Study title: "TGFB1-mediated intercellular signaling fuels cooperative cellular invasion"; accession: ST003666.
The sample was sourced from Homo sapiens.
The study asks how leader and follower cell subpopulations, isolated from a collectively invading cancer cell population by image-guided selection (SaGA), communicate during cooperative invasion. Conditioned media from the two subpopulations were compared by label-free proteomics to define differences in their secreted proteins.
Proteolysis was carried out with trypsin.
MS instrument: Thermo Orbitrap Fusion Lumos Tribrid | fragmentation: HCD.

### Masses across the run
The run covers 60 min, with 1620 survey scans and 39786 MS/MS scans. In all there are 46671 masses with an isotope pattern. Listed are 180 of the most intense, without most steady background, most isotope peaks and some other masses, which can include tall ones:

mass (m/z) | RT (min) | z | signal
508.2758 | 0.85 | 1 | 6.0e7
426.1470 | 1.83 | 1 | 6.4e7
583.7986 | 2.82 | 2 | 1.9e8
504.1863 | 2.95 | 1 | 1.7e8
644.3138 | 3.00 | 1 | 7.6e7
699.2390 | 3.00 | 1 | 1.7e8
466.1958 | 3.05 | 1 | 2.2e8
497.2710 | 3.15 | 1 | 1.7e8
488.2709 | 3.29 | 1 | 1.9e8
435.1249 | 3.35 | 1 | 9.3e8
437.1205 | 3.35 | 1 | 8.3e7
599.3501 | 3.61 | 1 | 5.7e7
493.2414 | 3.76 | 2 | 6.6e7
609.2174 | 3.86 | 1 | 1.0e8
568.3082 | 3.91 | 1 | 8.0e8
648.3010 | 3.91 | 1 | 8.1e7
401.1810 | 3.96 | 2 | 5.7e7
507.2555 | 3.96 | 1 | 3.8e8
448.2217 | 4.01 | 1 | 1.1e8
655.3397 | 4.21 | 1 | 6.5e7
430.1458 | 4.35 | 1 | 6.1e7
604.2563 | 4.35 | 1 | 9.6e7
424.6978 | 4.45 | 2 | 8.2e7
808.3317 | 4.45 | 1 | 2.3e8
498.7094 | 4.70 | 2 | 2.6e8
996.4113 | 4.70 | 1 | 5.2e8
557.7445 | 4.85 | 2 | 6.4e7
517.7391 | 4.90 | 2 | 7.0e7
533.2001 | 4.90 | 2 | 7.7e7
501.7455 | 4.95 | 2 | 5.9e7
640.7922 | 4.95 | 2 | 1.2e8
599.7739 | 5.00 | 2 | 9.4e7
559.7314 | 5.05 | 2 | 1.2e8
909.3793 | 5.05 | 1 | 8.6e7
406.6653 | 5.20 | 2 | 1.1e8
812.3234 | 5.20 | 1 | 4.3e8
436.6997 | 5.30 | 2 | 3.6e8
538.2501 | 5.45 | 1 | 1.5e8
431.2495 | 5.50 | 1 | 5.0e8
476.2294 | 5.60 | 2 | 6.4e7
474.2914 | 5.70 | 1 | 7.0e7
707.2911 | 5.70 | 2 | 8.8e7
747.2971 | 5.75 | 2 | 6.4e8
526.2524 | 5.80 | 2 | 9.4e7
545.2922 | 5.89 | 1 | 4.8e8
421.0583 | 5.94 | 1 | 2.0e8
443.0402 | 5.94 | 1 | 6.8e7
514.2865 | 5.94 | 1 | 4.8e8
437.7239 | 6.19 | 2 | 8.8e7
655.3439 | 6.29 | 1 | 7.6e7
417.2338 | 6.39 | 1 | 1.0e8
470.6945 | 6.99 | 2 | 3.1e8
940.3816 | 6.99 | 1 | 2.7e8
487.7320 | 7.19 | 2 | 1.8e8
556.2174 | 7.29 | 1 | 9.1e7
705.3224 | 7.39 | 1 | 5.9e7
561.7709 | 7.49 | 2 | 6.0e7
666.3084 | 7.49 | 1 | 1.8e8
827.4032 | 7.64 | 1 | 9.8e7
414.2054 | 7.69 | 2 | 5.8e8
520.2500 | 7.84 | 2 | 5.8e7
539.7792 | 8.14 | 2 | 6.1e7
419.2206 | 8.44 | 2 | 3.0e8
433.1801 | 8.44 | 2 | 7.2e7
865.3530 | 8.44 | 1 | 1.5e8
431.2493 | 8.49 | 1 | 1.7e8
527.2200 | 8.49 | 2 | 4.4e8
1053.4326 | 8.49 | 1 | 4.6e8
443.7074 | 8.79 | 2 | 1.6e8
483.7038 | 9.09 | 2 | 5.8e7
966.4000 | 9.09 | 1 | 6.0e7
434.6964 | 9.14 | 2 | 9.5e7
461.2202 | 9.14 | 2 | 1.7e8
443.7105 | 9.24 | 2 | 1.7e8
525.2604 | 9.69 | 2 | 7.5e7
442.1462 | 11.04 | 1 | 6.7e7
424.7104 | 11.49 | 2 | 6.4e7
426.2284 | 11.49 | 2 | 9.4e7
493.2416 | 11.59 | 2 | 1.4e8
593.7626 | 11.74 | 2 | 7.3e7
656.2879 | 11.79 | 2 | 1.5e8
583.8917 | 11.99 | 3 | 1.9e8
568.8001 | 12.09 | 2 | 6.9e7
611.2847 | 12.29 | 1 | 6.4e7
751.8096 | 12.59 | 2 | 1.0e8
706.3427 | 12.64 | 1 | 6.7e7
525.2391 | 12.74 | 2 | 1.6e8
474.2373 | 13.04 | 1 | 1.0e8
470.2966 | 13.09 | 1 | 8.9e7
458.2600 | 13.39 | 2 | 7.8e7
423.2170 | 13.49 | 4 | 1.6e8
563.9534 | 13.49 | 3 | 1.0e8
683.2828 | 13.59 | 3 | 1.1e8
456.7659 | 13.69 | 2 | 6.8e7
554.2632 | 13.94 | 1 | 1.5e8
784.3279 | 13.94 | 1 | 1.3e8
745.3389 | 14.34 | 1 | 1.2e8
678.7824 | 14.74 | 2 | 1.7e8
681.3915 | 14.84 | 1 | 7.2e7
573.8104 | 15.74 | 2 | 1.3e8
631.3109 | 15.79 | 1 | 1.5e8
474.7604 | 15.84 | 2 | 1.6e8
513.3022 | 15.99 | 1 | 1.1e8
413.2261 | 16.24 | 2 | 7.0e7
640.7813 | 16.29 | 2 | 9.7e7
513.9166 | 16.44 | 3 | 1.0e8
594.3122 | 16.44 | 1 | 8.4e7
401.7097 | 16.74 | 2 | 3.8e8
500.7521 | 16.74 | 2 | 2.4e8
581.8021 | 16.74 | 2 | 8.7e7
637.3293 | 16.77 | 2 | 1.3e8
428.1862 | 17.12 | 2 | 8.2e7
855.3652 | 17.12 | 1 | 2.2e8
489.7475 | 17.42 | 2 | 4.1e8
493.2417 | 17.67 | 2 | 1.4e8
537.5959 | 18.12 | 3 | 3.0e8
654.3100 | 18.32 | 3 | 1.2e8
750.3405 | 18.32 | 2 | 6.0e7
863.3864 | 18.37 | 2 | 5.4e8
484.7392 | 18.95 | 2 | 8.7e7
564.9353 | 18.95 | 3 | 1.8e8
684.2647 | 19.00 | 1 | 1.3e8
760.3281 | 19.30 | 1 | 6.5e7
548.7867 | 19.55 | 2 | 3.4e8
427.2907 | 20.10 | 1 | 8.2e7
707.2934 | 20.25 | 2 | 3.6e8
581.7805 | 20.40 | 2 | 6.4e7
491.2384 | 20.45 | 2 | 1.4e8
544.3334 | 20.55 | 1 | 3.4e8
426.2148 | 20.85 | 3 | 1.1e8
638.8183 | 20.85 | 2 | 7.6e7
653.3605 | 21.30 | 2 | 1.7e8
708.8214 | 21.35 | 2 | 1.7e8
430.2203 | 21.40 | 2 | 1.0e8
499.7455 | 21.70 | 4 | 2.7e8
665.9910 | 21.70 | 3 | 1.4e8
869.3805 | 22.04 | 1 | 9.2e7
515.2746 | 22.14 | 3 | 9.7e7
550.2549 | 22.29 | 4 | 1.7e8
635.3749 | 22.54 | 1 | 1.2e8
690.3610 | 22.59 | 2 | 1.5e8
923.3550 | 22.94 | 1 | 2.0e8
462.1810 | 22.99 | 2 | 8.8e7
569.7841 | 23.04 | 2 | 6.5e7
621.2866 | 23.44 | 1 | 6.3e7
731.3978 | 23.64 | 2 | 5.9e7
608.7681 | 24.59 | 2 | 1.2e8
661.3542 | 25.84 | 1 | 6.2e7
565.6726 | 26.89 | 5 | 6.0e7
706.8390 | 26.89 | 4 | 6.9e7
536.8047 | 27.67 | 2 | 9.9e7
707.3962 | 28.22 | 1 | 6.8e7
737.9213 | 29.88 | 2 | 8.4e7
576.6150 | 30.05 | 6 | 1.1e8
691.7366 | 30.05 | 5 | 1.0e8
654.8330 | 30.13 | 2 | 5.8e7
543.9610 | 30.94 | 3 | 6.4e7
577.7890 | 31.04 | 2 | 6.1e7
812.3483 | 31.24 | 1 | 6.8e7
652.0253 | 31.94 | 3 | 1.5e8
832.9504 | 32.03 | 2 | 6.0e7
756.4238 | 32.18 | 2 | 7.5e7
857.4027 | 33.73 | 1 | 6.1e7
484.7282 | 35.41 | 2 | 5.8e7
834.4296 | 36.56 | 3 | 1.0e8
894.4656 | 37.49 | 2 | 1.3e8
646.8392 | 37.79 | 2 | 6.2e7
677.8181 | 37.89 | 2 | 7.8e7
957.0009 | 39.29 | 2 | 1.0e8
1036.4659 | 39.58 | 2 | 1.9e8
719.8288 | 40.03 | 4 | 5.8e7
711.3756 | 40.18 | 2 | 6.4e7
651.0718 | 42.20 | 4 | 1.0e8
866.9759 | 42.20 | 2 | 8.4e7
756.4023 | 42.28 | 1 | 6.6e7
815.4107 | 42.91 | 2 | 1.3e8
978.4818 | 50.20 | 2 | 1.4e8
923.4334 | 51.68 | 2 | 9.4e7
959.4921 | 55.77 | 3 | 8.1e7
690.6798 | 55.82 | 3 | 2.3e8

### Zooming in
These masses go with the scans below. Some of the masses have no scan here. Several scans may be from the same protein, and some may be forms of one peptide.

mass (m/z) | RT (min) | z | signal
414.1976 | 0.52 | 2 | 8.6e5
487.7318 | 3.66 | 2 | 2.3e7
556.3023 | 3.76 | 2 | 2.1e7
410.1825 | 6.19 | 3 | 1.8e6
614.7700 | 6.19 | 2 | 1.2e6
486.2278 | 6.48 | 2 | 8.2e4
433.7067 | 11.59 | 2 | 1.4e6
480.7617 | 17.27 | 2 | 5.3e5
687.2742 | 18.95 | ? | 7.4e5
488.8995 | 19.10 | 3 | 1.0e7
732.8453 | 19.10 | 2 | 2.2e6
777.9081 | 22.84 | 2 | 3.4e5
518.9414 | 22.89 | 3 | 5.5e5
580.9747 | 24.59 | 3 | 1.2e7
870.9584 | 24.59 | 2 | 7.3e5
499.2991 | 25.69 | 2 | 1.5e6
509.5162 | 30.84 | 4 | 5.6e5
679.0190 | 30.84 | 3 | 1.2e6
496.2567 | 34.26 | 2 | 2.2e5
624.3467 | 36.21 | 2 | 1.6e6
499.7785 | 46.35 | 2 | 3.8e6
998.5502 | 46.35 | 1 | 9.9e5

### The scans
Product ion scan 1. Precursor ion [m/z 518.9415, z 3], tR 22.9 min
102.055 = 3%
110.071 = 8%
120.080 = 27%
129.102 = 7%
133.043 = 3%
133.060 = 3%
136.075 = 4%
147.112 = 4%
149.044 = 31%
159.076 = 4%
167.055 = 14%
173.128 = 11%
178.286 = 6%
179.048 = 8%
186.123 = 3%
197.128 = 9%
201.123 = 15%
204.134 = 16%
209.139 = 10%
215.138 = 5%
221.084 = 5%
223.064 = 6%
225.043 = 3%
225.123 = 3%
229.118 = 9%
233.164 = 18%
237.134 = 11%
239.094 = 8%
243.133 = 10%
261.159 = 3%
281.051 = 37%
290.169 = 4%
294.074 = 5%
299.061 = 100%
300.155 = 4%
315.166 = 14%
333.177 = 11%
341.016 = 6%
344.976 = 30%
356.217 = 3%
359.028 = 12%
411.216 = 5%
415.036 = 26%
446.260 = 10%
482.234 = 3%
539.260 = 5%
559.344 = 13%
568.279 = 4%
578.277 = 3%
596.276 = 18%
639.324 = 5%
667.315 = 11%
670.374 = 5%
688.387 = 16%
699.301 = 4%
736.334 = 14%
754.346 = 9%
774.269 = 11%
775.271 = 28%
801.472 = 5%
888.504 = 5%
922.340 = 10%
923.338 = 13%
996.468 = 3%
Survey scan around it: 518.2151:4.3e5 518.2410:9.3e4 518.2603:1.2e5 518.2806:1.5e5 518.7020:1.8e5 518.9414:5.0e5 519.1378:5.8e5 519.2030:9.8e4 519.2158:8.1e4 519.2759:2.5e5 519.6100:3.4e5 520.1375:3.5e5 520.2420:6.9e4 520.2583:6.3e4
First choice: HVSTGGGASLELLEGK
Estimated probability: 99%
Close rivals: none
Source protein: Phosphoglycerate kinase 1 (PGK1, P00558) (or a close relative)
Peak labels:
102.055 immonium E
110.071 immonium H
129.102 y1-H2O
147.112 y1
186.123 y2-H2O
204.134 y2
209.139 a2
237.134 b2
300.155 int(LEG)
315.166 y3-H2O
333.177 y3
356.217 int(LEL)
446.260 y4
482.234 b5
539.260 b6
559.344 y5
568.279 a7
596.276 b7
639.324 a8
667.315 b8
670.374 y6-H2O
688.387 y6
736.334 b9-H2O
754.346 b9
801.472 y7
888.504 y8
996.468 b11

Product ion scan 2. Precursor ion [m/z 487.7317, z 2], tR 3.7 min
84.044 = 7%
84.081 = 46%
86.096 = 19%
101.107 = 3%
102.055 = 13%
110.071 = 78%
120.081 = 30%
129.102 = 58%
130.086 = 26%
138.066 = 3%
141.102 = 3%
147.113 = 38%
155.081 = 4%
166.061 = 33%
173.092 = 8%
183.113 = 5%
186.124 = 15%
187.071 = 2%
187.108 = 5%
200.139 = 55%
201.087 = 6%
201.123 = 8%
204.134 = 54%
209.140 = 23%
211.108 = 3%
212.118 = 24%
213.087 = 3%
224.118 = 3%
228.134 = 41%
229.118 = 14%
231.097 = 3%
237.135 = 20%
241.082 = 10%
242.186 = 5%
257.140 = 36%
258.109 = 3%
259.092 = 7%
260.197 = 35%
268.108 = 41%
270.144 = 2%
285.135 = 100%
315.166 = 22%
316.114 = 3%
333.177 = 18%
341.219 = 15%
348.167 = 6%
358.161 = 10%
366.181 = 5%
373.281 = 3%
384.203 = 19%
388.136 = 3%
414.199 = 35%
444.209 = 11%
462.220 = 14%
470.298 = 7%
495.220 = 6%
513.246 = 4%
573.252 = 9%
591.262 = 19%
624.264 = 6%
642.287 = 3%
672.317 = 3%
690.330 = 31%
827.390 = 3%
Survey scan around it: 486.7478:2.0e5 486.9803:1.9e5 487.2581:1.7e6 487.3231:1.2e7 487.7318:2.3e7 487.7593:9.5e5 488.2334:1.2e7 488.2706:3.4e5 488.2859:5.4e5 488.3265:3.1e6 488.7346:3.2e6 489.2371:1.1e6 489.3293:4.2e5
First choice: FHVEEEGK
Estimated probability: 99%
Close rivals: none
Source protein: Phosphoglycerate kinase 1 (PGK1, P00558) (or a close relative)
Peak labels:
84.044 immonium E-H2O
84.081 immonium K-NH3
101.107 immonium K
102.055 immonium E
110.071 immonium H
120.081 immonium F
129.102 y1-H2O
130.086 y1-NH3
147.113 y1
186.124 y2-H2O
187.071 int(EG)
187.108 y2-NH3
201.123 int(VE-CO)
204.134 y2
209.140 int(HV-CO)
211.108 int(VE-H2O)
229.118 int(VE)
231.097 int(EE-CO)
237.135 int(HV)
241.082 int(EE-H2O)
257.140 a2
259.092 int(EE)
285.135 b2
315.166 y3-H2O
316.114 int(EEG)
333.177 y3
358.161 int(VEE)
384.203 b3
388.136 int(EEE)
414.199 y7 2+
444.209 y4-H2O
462.220 y4
495.220 int(HVEE)
513.246 b4
573.252 y5-H2O
591.262 y5
642.287 b5
672.317 y6-H2O
690.330 y6
827.390 y7

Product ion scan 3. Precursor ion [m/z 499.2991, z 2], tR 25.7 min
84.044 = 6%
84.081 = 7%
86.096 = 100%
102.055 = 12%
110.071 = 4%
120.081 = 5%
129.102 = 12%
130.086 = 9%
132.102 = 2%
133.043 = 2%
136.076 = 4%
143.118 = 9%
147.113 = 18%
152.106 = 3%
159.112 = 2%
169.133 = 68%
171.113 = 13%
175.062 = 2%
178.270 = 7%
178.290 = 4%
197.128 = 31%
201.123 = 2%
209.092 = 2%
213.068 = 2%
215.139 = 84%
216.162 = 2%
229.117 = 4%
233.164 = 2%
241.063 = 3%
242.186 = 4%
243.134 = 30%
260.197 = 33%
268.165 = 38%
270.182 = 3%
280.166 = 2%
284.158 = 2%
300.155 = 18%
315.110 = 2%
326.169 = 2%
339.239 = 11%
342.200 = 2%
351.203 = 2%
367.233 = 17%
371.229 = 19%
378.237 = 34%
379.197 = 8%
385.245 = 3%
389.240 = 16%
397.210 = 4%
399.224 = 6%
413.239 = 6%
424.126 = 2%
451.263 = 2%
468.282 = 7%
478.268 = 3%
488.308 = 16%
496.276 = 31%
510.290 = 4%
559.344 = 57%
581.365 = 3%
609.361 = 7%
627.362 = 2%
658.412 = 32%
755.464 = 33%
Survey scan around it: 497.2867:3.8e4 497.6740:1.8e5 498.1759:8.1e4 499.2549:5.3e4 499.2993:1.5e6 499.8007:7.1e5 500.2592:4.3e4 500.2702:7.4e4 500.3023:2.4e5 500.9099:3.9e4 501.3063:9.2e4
First choice: LEPVAVELK
Estimated probability: 99%
Close rivals: none
Source protein: Phosphoglycerate kinase 1 (PGK1, P00558)
Peak labels:
84.044 immonium E-H2O
84.081 immonium K-NH3
86.096 immonium L/I
102.055 immonium E
129.102 y1-H2O
130.086 y1-NH3
143.118 int(VA-CO)
147.113 y1
169.133 int(PV-CO)
171.113 int(VA)
197.128 int(PV)
201.123 int(VE-CO)
215.139 a2
229.117 int(VE)
242.186 y2-H2O
243.134 b2
260.197 y2
268.165 int(PVA)
270.182 int(VAV)
300.155 int(AVE)
326.169 int(EPV)
342.200 int(VEL)
367.233 int(PVAV)
371.229 y3-H2O
378.237 y7 2+
389.240 y3
397.210 int(EPVA)
399.224 int(VAVE)
413.239 int(AVEL)
488.308 y4
496.276 int(PVAVE)
510.290 b5
559.344 y5
581.365 a6
609.361 b6
658.412 y6
755.464 y7

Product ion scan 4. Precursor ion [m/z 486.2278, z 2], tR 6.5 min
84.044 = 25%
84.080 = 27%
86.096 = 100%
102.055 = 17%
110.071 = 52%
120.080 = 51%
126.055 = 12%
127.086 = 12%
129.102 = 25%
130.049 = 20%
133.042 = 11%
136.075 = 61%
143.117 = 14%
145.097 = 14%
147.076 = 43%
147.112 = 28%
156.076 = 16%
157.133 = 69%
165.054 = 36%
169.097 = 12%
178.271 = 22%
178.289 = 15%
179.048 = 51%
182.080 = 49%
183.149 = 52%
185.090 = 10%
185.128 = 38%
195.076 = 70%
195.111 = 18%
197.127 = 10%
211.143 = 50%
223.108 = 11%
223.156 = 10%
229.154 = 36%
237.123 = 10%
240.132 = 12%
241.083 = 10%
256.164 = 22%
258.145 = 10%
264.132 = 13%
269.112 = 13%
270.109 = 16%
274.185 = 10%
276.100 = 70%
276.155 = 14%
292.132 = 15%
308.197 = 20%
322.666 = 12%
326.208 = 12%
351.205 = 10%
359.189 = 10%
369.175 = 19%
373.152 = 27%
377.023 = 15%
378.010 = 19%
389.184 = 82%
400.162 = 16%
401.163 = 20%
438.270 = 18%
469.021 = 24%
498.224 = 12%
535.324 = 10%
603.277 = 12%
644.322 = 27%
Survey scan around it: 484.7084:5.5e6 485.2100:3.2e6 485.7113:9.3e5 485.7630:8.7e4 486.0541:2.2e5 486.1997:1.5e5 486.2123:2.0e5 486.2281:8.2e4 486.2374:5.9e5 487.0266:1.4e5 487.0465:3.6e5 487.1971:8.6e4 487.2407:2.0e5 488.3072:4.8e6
First choice: PDGVPM(ox)PDK
Estimated probability: 30%
Close rivals: something else 70%
Source protein: Phosphoglycerate kinase 1 (PGK1, P00558) (or a close relative), if the peptide is right
Peak labels:
84.080 immonium K-NH3
129.102 y1-H2O
147.112 y1
185.090 a2
195.076 b2-H2O
270.109 b3
359.189 y3
369.175 b4
603.277 y5

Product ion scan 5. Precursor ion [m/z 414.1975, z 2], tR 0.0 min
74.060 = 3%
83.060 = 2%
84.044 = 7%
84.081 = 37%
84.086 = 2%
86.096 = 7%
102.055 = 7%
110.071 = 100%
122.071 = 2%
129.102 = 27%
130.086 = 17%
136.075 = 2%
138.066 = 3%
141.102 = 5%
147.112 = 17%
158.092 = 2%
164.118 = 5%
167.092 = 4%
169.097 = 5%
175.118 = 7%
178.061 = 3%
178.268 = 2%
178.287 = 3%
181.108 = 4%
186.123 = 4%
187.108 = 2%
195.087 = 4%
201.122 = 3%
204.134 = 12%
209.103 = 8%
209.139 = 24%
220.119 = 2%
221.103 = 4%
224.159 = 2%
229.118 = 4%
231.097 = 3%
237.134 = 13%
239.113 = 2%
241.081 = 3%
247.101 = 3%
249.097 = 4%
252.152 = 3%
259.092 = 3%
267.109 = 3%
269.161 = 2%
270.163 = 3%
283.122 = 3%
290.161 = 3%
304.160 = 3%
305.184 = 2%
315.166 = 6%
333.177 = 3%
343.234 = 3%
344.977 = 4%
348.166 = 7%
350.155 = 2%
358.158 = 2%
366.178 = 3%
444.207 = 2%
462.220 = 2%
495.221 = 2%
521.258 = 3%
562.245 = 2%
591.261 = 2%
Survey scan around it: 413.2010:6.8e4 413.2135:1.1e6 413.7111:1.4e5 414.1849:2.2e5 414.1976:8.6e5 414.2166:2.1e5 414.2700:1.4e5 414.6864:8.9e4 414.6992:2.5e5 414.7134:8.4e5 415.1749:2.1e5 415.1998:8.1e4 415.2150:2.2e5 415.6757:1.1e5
Compared with scan 2, this peptide measures about 147.07 Da lighter. Recurring here: that scan's y1, y2, y3, y4 and y5. Moved by the same mass: that scan's b3 to 237.134 (b2 here), b4 to 366.178 (b3 here), b5 to 495.221 (b4 here).
First choice: HVEEEGK
Estimated probability: 98%
Close rivals: none
Source protein: Phosphoglycerate kinase 1 (PGK1, P00558) (or a close relative)
Peak labels:
84.044 immonium E-H2O
84.081 immonium K-NH3
102.055 immonium E
110.071 immonium H
129.102 y1-H2O
130.086 y1-NH3
147.112 y1
186.123 y2-H2O
187.108 y2-NH3
201.122 int(VE-CO)
204.134 y2
209.139 a2
229.118 int(VE)
231.097 int(EE-CO)
237.134 b2
241.081 int(EE-H2O)
259.092 int(EE)
315.166 y3-H2O
333.177 y3
348.166 b3-H2O
358.158 int(VEE)
366.178 b3
444.207 y4-H2O
462.220 y4
495.221 b4
591.261 y5

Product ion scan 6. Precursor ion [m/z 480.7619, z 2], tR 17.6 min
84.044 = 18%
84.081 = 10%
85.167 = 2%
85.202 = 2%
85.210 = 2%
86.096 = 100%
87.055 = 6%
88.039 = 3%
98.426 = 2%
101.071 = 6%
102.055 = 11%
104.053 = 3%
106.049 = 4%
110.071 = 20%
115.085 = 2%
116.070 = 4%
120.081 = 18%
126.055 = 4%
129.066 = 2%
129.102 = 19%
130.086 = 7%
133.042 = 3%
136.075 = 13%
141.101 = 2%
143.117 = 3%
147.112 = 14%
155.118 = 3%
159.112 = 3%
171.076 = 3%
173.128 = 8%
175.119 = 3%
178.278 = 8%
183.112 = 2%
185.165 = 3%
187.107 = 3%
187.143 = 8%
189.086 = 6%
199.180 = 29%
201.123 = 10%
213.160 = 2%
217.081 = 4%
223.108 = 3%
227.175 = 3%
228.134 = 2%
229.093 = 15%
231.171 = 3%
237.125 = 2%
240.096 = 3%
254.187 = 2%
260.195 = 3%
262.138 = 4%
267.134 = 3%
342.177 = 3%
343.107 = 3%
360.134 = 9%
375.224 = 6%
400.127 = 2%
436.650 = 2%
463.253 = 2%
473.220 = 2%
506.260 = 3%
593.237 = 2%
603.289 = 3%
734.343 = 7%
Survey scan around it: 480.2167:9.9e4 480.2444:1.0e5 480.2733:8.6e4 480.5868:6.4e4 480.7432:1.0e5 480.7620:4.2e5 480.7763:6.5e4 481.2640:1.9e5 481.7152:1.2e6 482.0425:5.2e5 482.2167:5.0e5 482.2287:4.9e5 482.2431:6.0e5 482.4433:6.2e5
First choice: LINNMLDK
Estimated probability: 70%
Close rivals: something else 30%
Source protein: Phosphoglycerate kinase 1 (PGK1, P00558), if the peptide is right
Peak labels:
84.081 immonium K-NH3
86.096 immonium L/I
87.055 immonium N
88.039 immonium D
104.053 immonium M
129.102 y1-H2O
130.086 y1-NH3
147.112 y1
199.180 a2
227.175 b2
262.138 y2
342.177 int(INN)
360.134 int(NNM)
375.224 y3
506.260 y4
603.289 y5-NH3
734.343 y6

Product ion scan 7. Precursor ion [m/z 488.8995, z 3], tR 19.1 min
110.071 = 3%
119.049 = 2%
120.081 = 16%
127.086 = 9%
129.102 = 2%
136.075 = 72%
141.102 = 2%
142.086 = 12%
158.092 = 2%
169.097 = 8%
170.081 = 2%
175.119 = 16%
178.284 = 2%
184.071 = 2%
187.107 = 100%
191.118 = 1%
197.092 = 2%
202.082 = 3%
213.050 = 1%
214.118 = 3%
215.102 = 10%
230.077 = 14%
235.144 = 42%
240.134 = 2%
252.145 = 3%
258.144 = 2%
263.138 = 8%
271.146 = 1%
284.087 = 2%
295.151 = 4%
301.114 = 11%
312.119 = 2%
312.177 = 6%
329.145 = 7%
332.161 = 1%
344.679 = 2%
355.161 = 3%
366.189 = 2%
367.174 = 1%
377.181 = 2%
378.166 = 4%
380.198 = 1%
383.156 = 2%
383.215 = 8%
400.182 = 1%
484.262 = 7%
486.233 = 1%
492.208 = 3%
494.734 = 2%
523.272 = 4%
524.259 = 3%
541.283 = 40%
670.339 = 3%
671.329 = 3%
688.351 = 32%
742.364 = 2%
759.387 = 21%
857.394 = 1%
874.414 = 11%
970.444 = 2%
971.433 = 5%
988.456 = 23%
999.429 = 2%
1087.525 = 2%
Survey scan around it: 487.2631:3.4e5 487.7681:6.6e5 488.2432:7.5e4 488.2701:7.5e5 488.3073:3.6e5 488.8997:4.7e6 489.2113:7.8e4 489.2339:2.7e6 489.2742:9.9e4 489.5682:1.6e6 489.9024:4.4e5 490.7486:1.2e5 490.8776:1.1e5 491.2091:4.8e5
First choice: DVYVNDAFGTAHR
Estimated probability: 99%
Close rivals: none
Source protein: Phosphoglycerate kinase 1 (PGK1, P00558) (or a close relative)
Peak labels:
110.071 immonium H
120.081 immonium F
136.075 immonium Y
158.092 y1-NH3
175.119 y1
187.107 a2
197.092 b2-H2O
202.082 int(ND-CO)
214.118 int(VN)
215.102 b2
230.077 int(ND)
235.144 int(VY-CO)
263.138 int(VY)
271.146 y5 2+
295.151 y2-NH3
301.114 int(NDA)
312.177 y2
329.145 int(VND)
344.679 y6 2+
366.189 y3-NH3
367.174 int(GTAH)
377.181 int(YVN)
378.166 b3
380.198 y7 2+
383.215 y3
400.182 int(VNDA)
484.262 y4
492.208 int(YVND)
494.734 y9 2+
523.272 y5-H2O
524.259 y5-NH3
541.283 y5
670.339 y6-H2O
671.329 y6-NH3
688.351 y6
742.364 y7-NH3
759.387 y7
857.394 y8-NH3
874.414 y8
970.444 y9-H2O
971.433 y9-NH3
988.456 y9
1087.525 y10

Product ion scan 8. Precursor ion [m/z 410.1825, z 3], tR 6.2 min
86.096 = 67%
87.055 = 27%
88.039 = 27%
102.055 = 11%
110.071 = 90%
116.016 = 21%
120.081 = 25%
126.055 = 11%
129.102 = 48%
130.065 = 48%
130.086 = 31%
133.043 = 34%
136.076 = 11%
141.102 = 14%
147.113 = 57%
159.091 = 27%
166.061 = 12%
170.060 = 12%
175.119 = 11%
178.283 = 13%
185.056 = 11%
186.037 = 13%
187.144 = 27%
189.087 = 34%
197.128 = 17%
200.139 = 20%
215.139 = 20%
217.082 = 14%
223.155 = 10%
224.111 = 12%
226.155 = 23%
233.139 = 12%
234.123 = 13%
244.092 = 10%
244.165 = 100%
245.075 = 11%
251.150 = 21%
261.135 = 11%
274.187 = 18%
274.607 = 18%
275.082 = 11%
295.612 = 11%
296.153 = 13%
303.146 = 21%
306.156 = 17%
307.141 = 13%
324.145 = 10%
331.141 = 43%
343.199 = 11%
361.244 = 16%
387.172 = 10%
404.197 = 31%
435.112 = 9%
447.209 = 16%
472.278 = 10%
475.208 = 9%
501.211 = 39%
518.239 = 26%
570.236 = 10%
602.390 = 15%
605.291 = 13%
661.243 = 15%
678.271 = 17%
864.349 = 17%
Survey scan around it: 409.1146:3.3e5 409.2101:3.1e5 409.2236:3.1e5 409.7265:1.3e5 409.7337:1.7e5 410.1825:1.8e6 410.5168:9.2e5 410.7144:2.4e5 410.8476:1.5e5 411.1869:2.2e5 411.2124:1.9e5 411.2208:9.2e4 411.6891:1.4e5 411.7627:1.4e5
First choice: NIHWC(cam)NC(cam)PK
Estimated probability: 99%
Close rivals: none
Source protein: Urokinase-type plasminogen activator (PLAU, P00749)
Peak labels:
86.096 immonium L/I
87.055 a1
110.071 immonium H
129.102 y1-H2O
130.086 y1-NH3
133.043 immonium C(cam)
147.113 y1
159.091 immonium W
200.139 a2
223.155 int(IH-CO)
226.155 y2-H2O
244.165 y2
251.150 int(IH)
275.082 int(C(cam)N)
296.153 int(HW-CO)
324.145 int(HW)
387.172 y3-NH3
404.197 y3
435.112 int(C(cam)NC(cam))
501.211 y7 2+
518.239 y4
661.243 y5-NH3
678.271 y5
864.349 y6

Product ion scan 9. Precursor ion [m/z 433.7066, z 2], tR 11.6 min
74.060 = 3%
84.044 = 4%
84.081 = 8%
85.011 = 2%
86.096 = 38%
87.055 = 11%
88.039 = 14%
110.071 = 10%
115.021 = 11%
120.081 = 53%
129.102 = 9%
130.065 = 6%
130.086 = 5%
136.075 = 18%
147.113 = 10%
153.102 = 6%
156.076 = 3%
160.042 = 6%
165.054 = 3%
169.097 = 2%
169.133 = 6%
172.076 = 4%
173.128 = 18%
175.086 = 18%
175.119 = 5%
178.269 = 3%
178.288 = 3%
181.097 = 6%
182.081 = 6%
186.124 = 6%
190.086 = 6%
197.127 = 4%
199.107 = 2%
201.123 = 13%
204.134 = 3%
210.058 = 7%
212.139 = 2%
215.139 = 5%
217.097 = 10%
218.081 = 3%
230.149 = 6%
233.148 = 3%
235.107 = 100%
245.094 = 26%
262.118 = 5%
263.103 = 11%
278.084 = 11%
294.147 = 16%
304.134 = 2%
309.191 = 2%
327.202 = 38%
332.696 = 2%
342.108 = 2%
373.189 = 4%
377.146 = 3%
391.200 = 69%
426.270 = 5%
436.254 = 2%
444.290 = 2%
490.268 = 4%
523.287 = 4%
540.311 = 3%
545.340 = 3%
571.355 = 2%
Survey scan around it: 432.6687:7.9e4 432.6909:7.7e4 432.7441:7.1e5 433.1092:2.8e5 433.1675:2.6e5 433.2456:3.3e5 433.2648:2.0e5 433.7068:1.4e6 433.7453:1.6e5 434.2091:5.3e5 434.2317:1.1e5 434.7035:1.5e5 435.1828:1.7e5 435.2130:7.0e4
First choice: DFNVPM(ox)K
Estimated probability: 95%
Close rivals: none
Source protein: Phosphoglycerate kinase 1 (PGK1, P00558) (or a close relative)
Peak labels:
84.081 immonium K-NH3
87.055 immonium N
88.039 a1
120.081 immonium F
129.102 y1-H2O
130.086 y1-NH3
147.113 y1
169.133 int(VP-CO)
197.127 int(VP)
230.149 y2-CH4SO
235.107 a2
245.094 b2-H2O
262.118 int(FN)
263.103 b2
294.147 y2
327.202 y3-CH4SO
373.189 y3-H2O
377.146 b3
391.200 y3
426.270 y4-CH4SO
490.268 y4
540.311 y5-CH4SO

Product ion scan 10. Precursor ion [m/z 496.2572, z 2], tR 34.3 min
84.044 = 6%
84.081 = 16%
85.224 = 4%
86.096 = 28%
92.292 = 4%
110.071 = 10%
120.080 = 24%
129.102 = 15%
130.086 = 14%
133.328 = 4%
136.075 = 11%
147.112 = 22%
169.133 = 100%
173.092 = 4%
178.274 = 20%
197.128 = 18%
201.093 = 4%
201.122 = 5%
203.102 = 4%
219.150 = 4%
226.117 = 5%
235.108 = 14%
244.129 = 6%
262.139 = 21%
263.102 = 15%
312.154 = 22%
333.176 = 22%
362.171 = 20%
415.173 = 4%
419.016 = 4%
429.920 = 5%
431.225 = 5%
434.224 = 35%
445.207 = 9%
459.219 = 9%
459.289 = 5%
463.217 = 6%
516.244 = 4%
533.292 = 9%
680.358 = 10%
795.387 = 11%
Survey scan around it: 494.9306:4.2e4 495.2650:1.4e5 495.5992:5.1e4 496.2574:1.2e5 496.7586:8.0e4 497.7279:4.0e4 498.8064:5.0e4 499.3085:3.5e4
First choice: PVDFVTADK
Estimated probability: 99%
Close rivals: none
Source protein: Phosphoglycerate kinase 1 (PGK1, P00558)
Peak labels:
84.081 immonium K-NH3
120.080 immonium F
129.102 y1-H2O
130.086 y1-NH3
147.112 y1
169.133 a2
173.092 int(TA)
197.128 b2
201.122 int(VT)
235.108 int(DF-CO)
244.129 y2-H2O
262.139 y2
263.102 int(DF)
312.154 b3
333.176 y3
362.171 int(VDF)
431.225 a4
434.224 y4
459.219 b4
463.217 int(DFVT)
533.292 y5
680.358 y6
795.387 y7

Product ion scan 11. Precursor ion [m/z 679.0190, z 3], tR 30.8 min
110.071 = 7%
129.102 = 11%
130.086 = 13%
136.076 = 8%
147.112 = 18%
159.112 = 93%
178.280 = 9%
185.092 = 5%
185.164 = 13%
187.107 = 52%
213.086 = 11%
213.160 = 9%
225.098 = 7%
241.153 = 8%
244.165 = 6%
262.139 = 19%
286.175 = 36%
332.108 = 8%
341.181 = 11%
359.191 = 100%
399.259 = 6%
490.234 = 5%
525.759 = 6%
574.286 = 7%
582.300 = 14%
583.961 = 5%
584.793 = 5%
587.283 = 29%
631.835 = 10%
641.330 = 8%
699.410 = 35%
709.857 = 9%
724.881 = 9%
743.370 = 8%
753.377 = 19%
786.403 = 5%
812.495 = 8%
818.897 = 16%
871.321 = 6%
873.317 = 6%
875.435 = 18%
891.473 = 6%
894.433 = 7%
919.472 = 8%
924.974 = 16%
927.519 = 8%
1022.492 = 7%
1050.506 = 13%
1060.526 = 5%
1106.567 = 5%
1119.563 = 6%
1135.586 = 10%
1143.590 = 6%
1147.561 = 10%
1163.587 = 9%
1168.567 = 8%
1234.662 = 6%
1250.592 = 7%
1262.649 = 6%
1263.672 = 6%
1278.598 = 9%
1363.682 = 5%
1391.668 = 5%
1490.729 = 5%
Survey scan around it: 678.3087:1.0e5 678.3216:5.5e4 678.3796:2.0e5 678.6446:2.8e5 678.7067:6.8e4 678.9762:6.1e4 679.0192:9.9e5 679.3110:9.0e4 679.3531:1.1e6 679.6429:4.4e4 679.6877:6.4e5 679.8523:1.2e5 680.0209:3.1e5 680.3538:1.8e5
First choice: SVVLMSHLGRPDGVPMPDK
Estimated probability: 99%
Close rivals: none
Source protein: Phosphoglycerate kinase 1 (PGK1, P00558)
Peak labels:
110.071 immonium H
129.102 y1-H2O
130.086 y1-NH3
147.112 y1
159.112 a2
185.092 int(PD-CO)
185.164 int(VL-CO)
187.107 b2
213.086 int(PD)
213.160 int(VL)
225.098 int(SH)
262.139 y2
286.175 b3
341.181 y3-H2O
359.191 y3
399.259 b4
490.234 y4
583.961 y16 3+
584.793 y11 2+
587.283 y5
641.330 y12 2+
709.857 y13 2+
724.881 b14 2+
743.370 y7
753.377 y14 2+
818.897 y15 2+
875.435 y16 2+
924.974 y17 2+
1168.567 y11

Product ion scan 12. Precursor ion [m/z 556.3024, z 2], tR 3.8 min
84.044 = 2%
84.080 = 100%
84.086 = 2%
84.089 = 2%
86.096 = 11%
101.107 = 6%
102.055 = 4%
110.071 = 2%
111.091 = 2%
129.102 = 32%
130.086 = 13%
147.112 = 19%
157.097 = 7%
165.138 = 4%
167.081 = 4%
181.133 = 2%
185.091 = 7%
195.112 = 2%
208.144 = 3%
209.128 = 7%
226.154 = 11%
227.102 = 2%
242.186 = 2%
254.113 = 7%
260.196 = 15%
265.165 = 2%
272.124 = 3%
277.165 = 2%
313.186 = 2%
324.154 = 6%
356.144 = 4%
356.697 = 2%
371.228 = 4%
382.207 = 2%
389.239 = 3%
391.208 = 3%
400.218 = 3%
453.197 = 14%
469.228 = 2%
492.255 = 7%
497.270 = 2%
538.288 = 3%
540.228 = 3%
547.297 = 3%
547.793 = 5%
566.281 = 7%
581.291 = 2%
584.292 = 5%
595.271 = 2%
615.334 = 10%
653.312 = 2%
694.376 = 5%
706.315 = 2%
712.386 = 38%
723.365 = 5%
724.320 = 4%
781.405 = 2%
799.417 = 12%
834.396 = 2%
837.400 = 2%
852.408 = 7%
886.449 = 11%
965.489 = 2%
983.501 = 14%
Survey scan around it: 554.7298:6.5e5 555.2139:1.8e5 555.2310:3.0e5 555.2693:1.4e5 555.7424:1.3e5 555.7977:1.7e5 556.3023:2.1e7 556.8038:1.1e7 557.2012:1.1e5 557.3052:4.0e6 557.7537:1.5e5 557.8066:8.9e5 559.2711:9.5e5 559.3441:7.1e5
First choice: KPSSPPEELK
Estimated probability: 99%
Close rivals: none
Source protein: Urokinase-type plasminogen activator (PLAU, P00749)
Peak labels:
84.044 immonium E-H2O
84.080 immonium K-NH3
86.096 immonium L/I
101.107 a1
102.055 immonium E
129.102 y1-H2O
130.086 y1-NH3
147.112 y1
157.097 int(PS-CO)
167.081 int(PS-H2O)
185.091 int(PS)
195.112 int(PP)
208.144 b2-H2O
209.128 b2-NH3
226.154 b2
227.102 int(PE)
242.186 y2-H2O
254.113 int(PSS-H2O)
260.196 y2
272.124 int(PSS)
313.186 b3
324.154 int(PPE)
356.144 int(PEE)
356.697 y6 2+
371.228 y3-H2O
382.207 b4-H2O
389.239 y3
391.208 y7-H2O 2+
400.218 b4
453.197 int(PPEE)
469.228 int(PEEL)
492.255 y9 2+
497.270 b5
547.297 p-H2O 2+
547.793 p-NH3 2+
566.281 int(PPEEL)
595.271 int(PSSPPE)
615.334 y5
694.376 y6-H2O
712.386 y6
723.365 b7
781.405 y7-H2O
799.417 y7
834.396 b8-H2O
852.408 b8
886.449 y8
965.489 b9
983.501 y9

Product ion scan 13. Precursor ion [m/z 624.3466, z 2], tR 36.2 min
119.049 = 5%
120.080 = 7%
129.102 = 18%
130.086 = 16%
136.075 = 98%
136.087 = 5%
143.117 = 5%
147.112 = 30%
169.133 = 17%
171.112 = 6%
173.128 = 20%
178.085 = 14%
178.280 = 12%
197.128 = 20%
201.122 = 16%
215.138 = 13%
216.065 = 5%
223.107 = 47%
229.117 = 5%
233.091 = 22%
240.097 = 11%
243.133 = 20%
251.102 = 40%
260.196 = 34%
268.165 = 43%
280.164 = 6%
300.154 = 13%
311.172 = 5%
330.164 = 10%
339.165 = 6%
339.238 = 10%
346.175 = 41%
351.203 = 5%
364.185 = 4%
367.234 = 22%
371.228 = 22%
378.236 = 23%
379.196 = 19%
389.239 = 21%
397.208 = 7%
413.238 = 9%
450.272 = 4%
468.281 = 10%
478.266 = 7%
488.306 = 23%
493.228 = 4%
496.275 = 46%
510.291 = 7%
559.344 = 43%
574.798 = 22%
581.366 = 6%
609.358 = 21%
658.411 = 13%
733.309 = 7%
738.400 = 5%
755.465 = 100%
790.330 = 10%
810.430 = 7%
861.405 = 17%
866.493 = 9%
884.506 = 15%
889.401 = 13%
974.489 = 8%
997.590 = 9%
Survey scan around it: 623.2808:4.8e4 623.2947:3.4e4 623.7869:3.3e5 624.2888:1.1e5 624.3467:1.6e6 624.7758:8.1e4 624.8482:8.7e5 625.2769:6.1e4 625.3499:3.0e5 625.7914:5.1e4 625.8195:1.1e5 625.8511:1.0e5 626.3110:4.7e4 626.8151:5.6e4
Against scan 3, this peptide measures about 250.09 Da heavier. The peaks in common include scan 3's y1, y2, y3, y4, y5, y6, y7 and y7 2+. Moved by the same mass: that scan's b2 to 493.228 (b4 here).
First choice: YSLEPVAVELK
Estimated probability: 99%
Close rivals: none
Source protein: Phosphoglycerate kinase 1 (PGK1, P00558)
Peak labels:
129.102 y1-H2O
130.086 y1-NH3
136.075 immonium Y
143.117 int(VA-CO)
147.112 y1
169.133 int(PV-CO)
171.112 int(VA)
173.128 int(SL-CO)
197.128 int(PV)
201.122 int(SL)
215.138 int(LE-CO)
223.107 a2
229.117 int(VE)
233.091 b2-H2O
243.133 int(LE)
251.102 b2
260.196 y2
268.165 int(PVA)
300.154 int(AVE)
330.164 int(SLE)
346.175 b3-H2O
364.185 b3
367.234 int(PVAV)
371.228 y3-H2O
378.236 y7 2+
389.239 y3
397.208 int(EPVA)
413.238 int(AVEL)
488.306 y4
493.228 b4
496.275 int(PVAVE)
559.344 y5
609.358 int(PVAVEL)
658.411 y6
755.465 y7
866.493 y8-H2O
884.506 y8
997.590 y9

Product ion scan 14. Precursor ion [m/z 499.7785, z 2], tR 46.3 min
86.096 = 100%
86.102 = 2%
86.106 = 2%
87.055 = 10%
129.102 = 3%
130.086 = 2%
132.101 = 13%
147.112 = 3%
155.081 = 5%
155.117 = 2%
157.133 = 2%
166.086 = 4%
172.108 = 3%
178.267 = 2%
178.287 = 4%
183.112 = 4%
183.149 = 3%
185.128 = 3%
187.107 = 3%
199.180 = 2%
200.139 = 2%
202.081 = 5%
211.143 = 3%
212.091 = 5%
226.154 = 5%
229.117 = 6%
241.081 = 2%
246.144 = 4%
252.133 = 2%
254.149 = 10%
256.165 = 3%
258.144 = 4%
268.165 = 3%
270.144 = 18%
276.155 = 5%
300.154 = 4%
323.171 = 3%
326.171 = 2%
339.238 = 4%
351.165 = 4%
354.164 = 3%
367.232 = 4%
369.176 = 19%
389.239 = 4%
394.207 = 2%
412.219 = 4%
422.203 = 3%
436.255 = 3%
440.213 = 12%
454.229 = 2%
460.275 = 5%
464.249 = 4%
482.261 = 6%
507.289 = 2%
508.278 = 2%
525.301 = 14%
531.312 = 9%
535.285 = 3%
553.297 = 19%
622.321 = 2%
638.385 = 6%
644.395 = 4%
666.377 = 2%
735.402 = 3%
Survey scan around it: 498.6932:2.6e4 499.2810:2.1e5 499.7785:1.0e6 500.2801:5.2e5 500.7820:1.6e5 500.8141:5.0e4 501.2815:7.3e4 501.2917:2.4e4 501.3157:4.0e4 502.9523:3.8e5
First choice: LPGVDALSNI
Estimated probability: 99%
Close rivals: none
Source protein: Phosphoglycerate kinase 1 (PGK1, P00558)
Peak labels:
86.096 immonium L/I
87.055 immonium N
132.101 y1
155.081 int(PG)
157.133 int(AL-CO)
183.149 a2
185.128 int(AL)
202.081 int(SN)
211.143 b2
229.117 y2-NH3
246.144 y2
254.149 int(PGV)
268.165 b3
300.154 int(DAL)
339.238 a4
367.232 b4
369.176 int(PGVD)
440.213 int(PGVDA)
464.249 b5-H2O
482.261 b5
525.301 a6
535.285 b6-H2O
553.297 b6
638.385 a7
666.377 b7
735.402 b8-H2O

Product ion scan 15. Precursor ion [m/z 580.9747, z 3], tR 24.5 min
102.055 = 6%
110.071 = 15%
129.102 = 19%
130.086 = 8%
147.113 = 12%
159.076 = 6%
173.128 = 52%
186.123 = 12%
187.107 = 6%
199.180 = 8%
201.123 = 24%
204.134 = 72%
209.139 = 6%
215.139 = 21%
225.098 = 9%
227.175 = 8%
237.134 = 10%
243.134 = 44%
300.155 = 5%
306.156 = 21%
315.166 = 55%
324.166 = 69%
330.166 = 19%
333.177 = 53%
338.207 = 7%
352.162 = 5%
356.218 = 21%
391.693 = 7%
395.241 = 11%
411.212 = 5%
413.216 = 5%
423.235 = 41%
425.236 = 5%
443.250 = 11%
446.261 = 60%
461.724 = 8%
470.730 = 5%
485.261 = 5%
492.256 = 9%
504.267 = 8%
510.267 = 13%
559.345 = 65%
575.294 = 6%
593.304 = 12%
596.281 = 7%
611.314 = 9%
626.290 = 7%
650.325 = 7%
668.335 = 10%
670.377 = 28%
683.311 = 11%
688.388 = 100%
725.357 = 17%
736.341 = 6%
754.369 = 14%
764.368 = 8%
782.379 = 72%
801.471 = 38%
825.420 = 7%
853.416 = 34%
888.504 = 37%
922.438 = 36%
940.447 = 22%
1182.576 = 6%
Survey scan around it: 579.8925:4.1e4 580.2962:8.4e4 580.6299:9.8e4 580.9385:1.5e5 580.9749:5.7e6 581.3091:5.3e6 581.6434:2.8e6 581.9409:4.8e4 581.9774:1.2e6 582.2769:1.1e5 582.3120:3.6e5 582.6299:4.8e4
Relative to scan 1, the neutral mass is about 186.10 Da heavier. Shared peaks include scan 1's y1, y2, y3, y4, y5, y6, y7 and y8. Shifted by that mass: scan 1's b2 to 423.235 (b4 here), b5 to 668.335 (b7 here), b6 to 725.357 (b8 here), b7 to 782.379 (b9 here), b8 to 853.416 (b10 here).
First choice: VSHVSTGGGASLELLEGK
Estimated probability: 99%
Close rivals: none
Source protein: Phosphoglycerate kinase 1 (PGK1, P00558) (or a close relative)
Peak labels:
102.055 immonium E
110.071 immonium H
129.102 y1-H2O
130.086 y1-NH3
147.113 y1
159.076 int(TG)
173.128 int(SL-CO)
186.123 y2-H2O
187.107 b2
199.180 int(LL-CO)
201.123 int(SL)
204.134 y2
209.139 int(HV-CO)
215.139 int(LE-CO)
225.098 int(SH)
227.175 int(LL)
237.134 int(HV)
243.134 int(LE)
300.155 int(LEG)
315.166 y3-H2O
324.166 b3
330.166 int(SLE)
333.177 y3
338.207 int(LEL-H2O)
356.218 int(LEL)
391.693 b9 2+
395.241 a4
423.235 b4
443.250 int(SLEL)
446.261 y4
461.724 b11-H2O 2+
470.730 b11 2+
485.261 int(ELLE)
492.256 b5-H2O
510.267 b5
559.345 y5
575.294 p-NH3 3+
593.304 b6-H2O
611.314 b6
650.325 b7-H2O
668.335 b7
670.377 y6-H2O
688.388 y6
725.357 b8
764.368 b9-H2O
782.379 b9
801.471 y7
825.420 a10
853.416 b10
888.504 y8
922.438 b11-H2O
940.447 b11
1182.576 b13

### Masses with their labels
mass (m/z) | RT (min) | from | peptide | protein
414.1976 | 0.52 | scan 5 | HVEEEGK | PGK1 (or a close relative)
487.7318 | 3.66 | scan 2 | FHVEEEGK | PGK1 (or a close relative)
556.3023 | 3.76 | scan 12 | KPSSPPEELK | PLAU
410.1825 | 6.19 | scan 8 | NIHWC(cam)NC(cam)PK | PLAU
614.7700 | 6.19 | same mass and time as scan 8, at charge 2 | NIHWC(cam)NC(cam)PK | PLAU
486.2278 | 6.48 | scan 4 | PDGVPM(ox)PDK (only a guess) | PGK1 (or a close relative), if the peptide is right
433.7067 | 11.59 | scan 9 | DFNVPM(ox)K | PGK1 (or a close relative)
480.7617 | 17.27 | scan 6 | LINNMLDK (uncertain) | PGK1, if the peptide is right
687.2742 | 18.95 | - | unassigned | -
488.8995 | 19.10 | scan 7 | DVYVNDAFGTAHR | PGK1 (or a close relative)
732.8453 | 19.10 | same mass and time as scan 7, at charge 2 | DVYVNDAFGTAHR | PGK1 (or a close relative)
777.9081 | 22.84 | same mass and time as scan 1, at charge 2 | HVSTGGGASLELLEGK | PGK1 (or a close relative)
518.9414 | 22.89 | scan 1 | HVSTGGGASLELLEGK | PGK1 (or a close relative)
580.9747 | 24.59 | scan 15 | VSHVSTGGGASLELLEGK | PGK1 (or a close relative)
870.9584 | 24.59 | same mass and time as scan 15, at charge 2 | VSHVSTGGGASLELLEGK | PGK1 (or a close relative)
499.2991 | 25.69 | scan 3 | LEPVAVELK | PGK1
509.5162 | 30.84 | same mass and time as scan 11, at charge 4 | SVVLMSHLGRPDGVPMPDK | PGK1
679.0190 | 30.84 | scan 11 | SVVLMSHLGRPDGVPMPDK | PGK1
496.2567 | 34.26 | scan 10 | PVDFVTADK | PGK1
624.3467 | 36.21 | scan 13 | YSLEPVAVELK | PGK1
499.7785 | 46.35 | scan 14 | LPGVDALSNI | PGK1
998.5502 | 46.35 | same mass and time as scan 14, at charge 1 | LPGVDALSNI | PGK1

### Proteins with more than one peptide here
- Scans 1, 2, 3, 5, 7, 9, 10, 11, 13, 14 and 15: 11 peptides of Phosphoglycerate kinase 1 (PGK1, P00558). These scans cover residues 24-30, 57-86, 124-131, 159-171, 283-291, 389-406 and 408-417 of its 417 residues. 6 of the peptides could also come from a close relative. Scans 4 and 6 may belong here too.
- Scans 8 and 12: 2 peptides of Urokinase-type plasminogen activator (PLAU, P00749). These scans cover residues 47-55 and 156-165 of its 431 residues.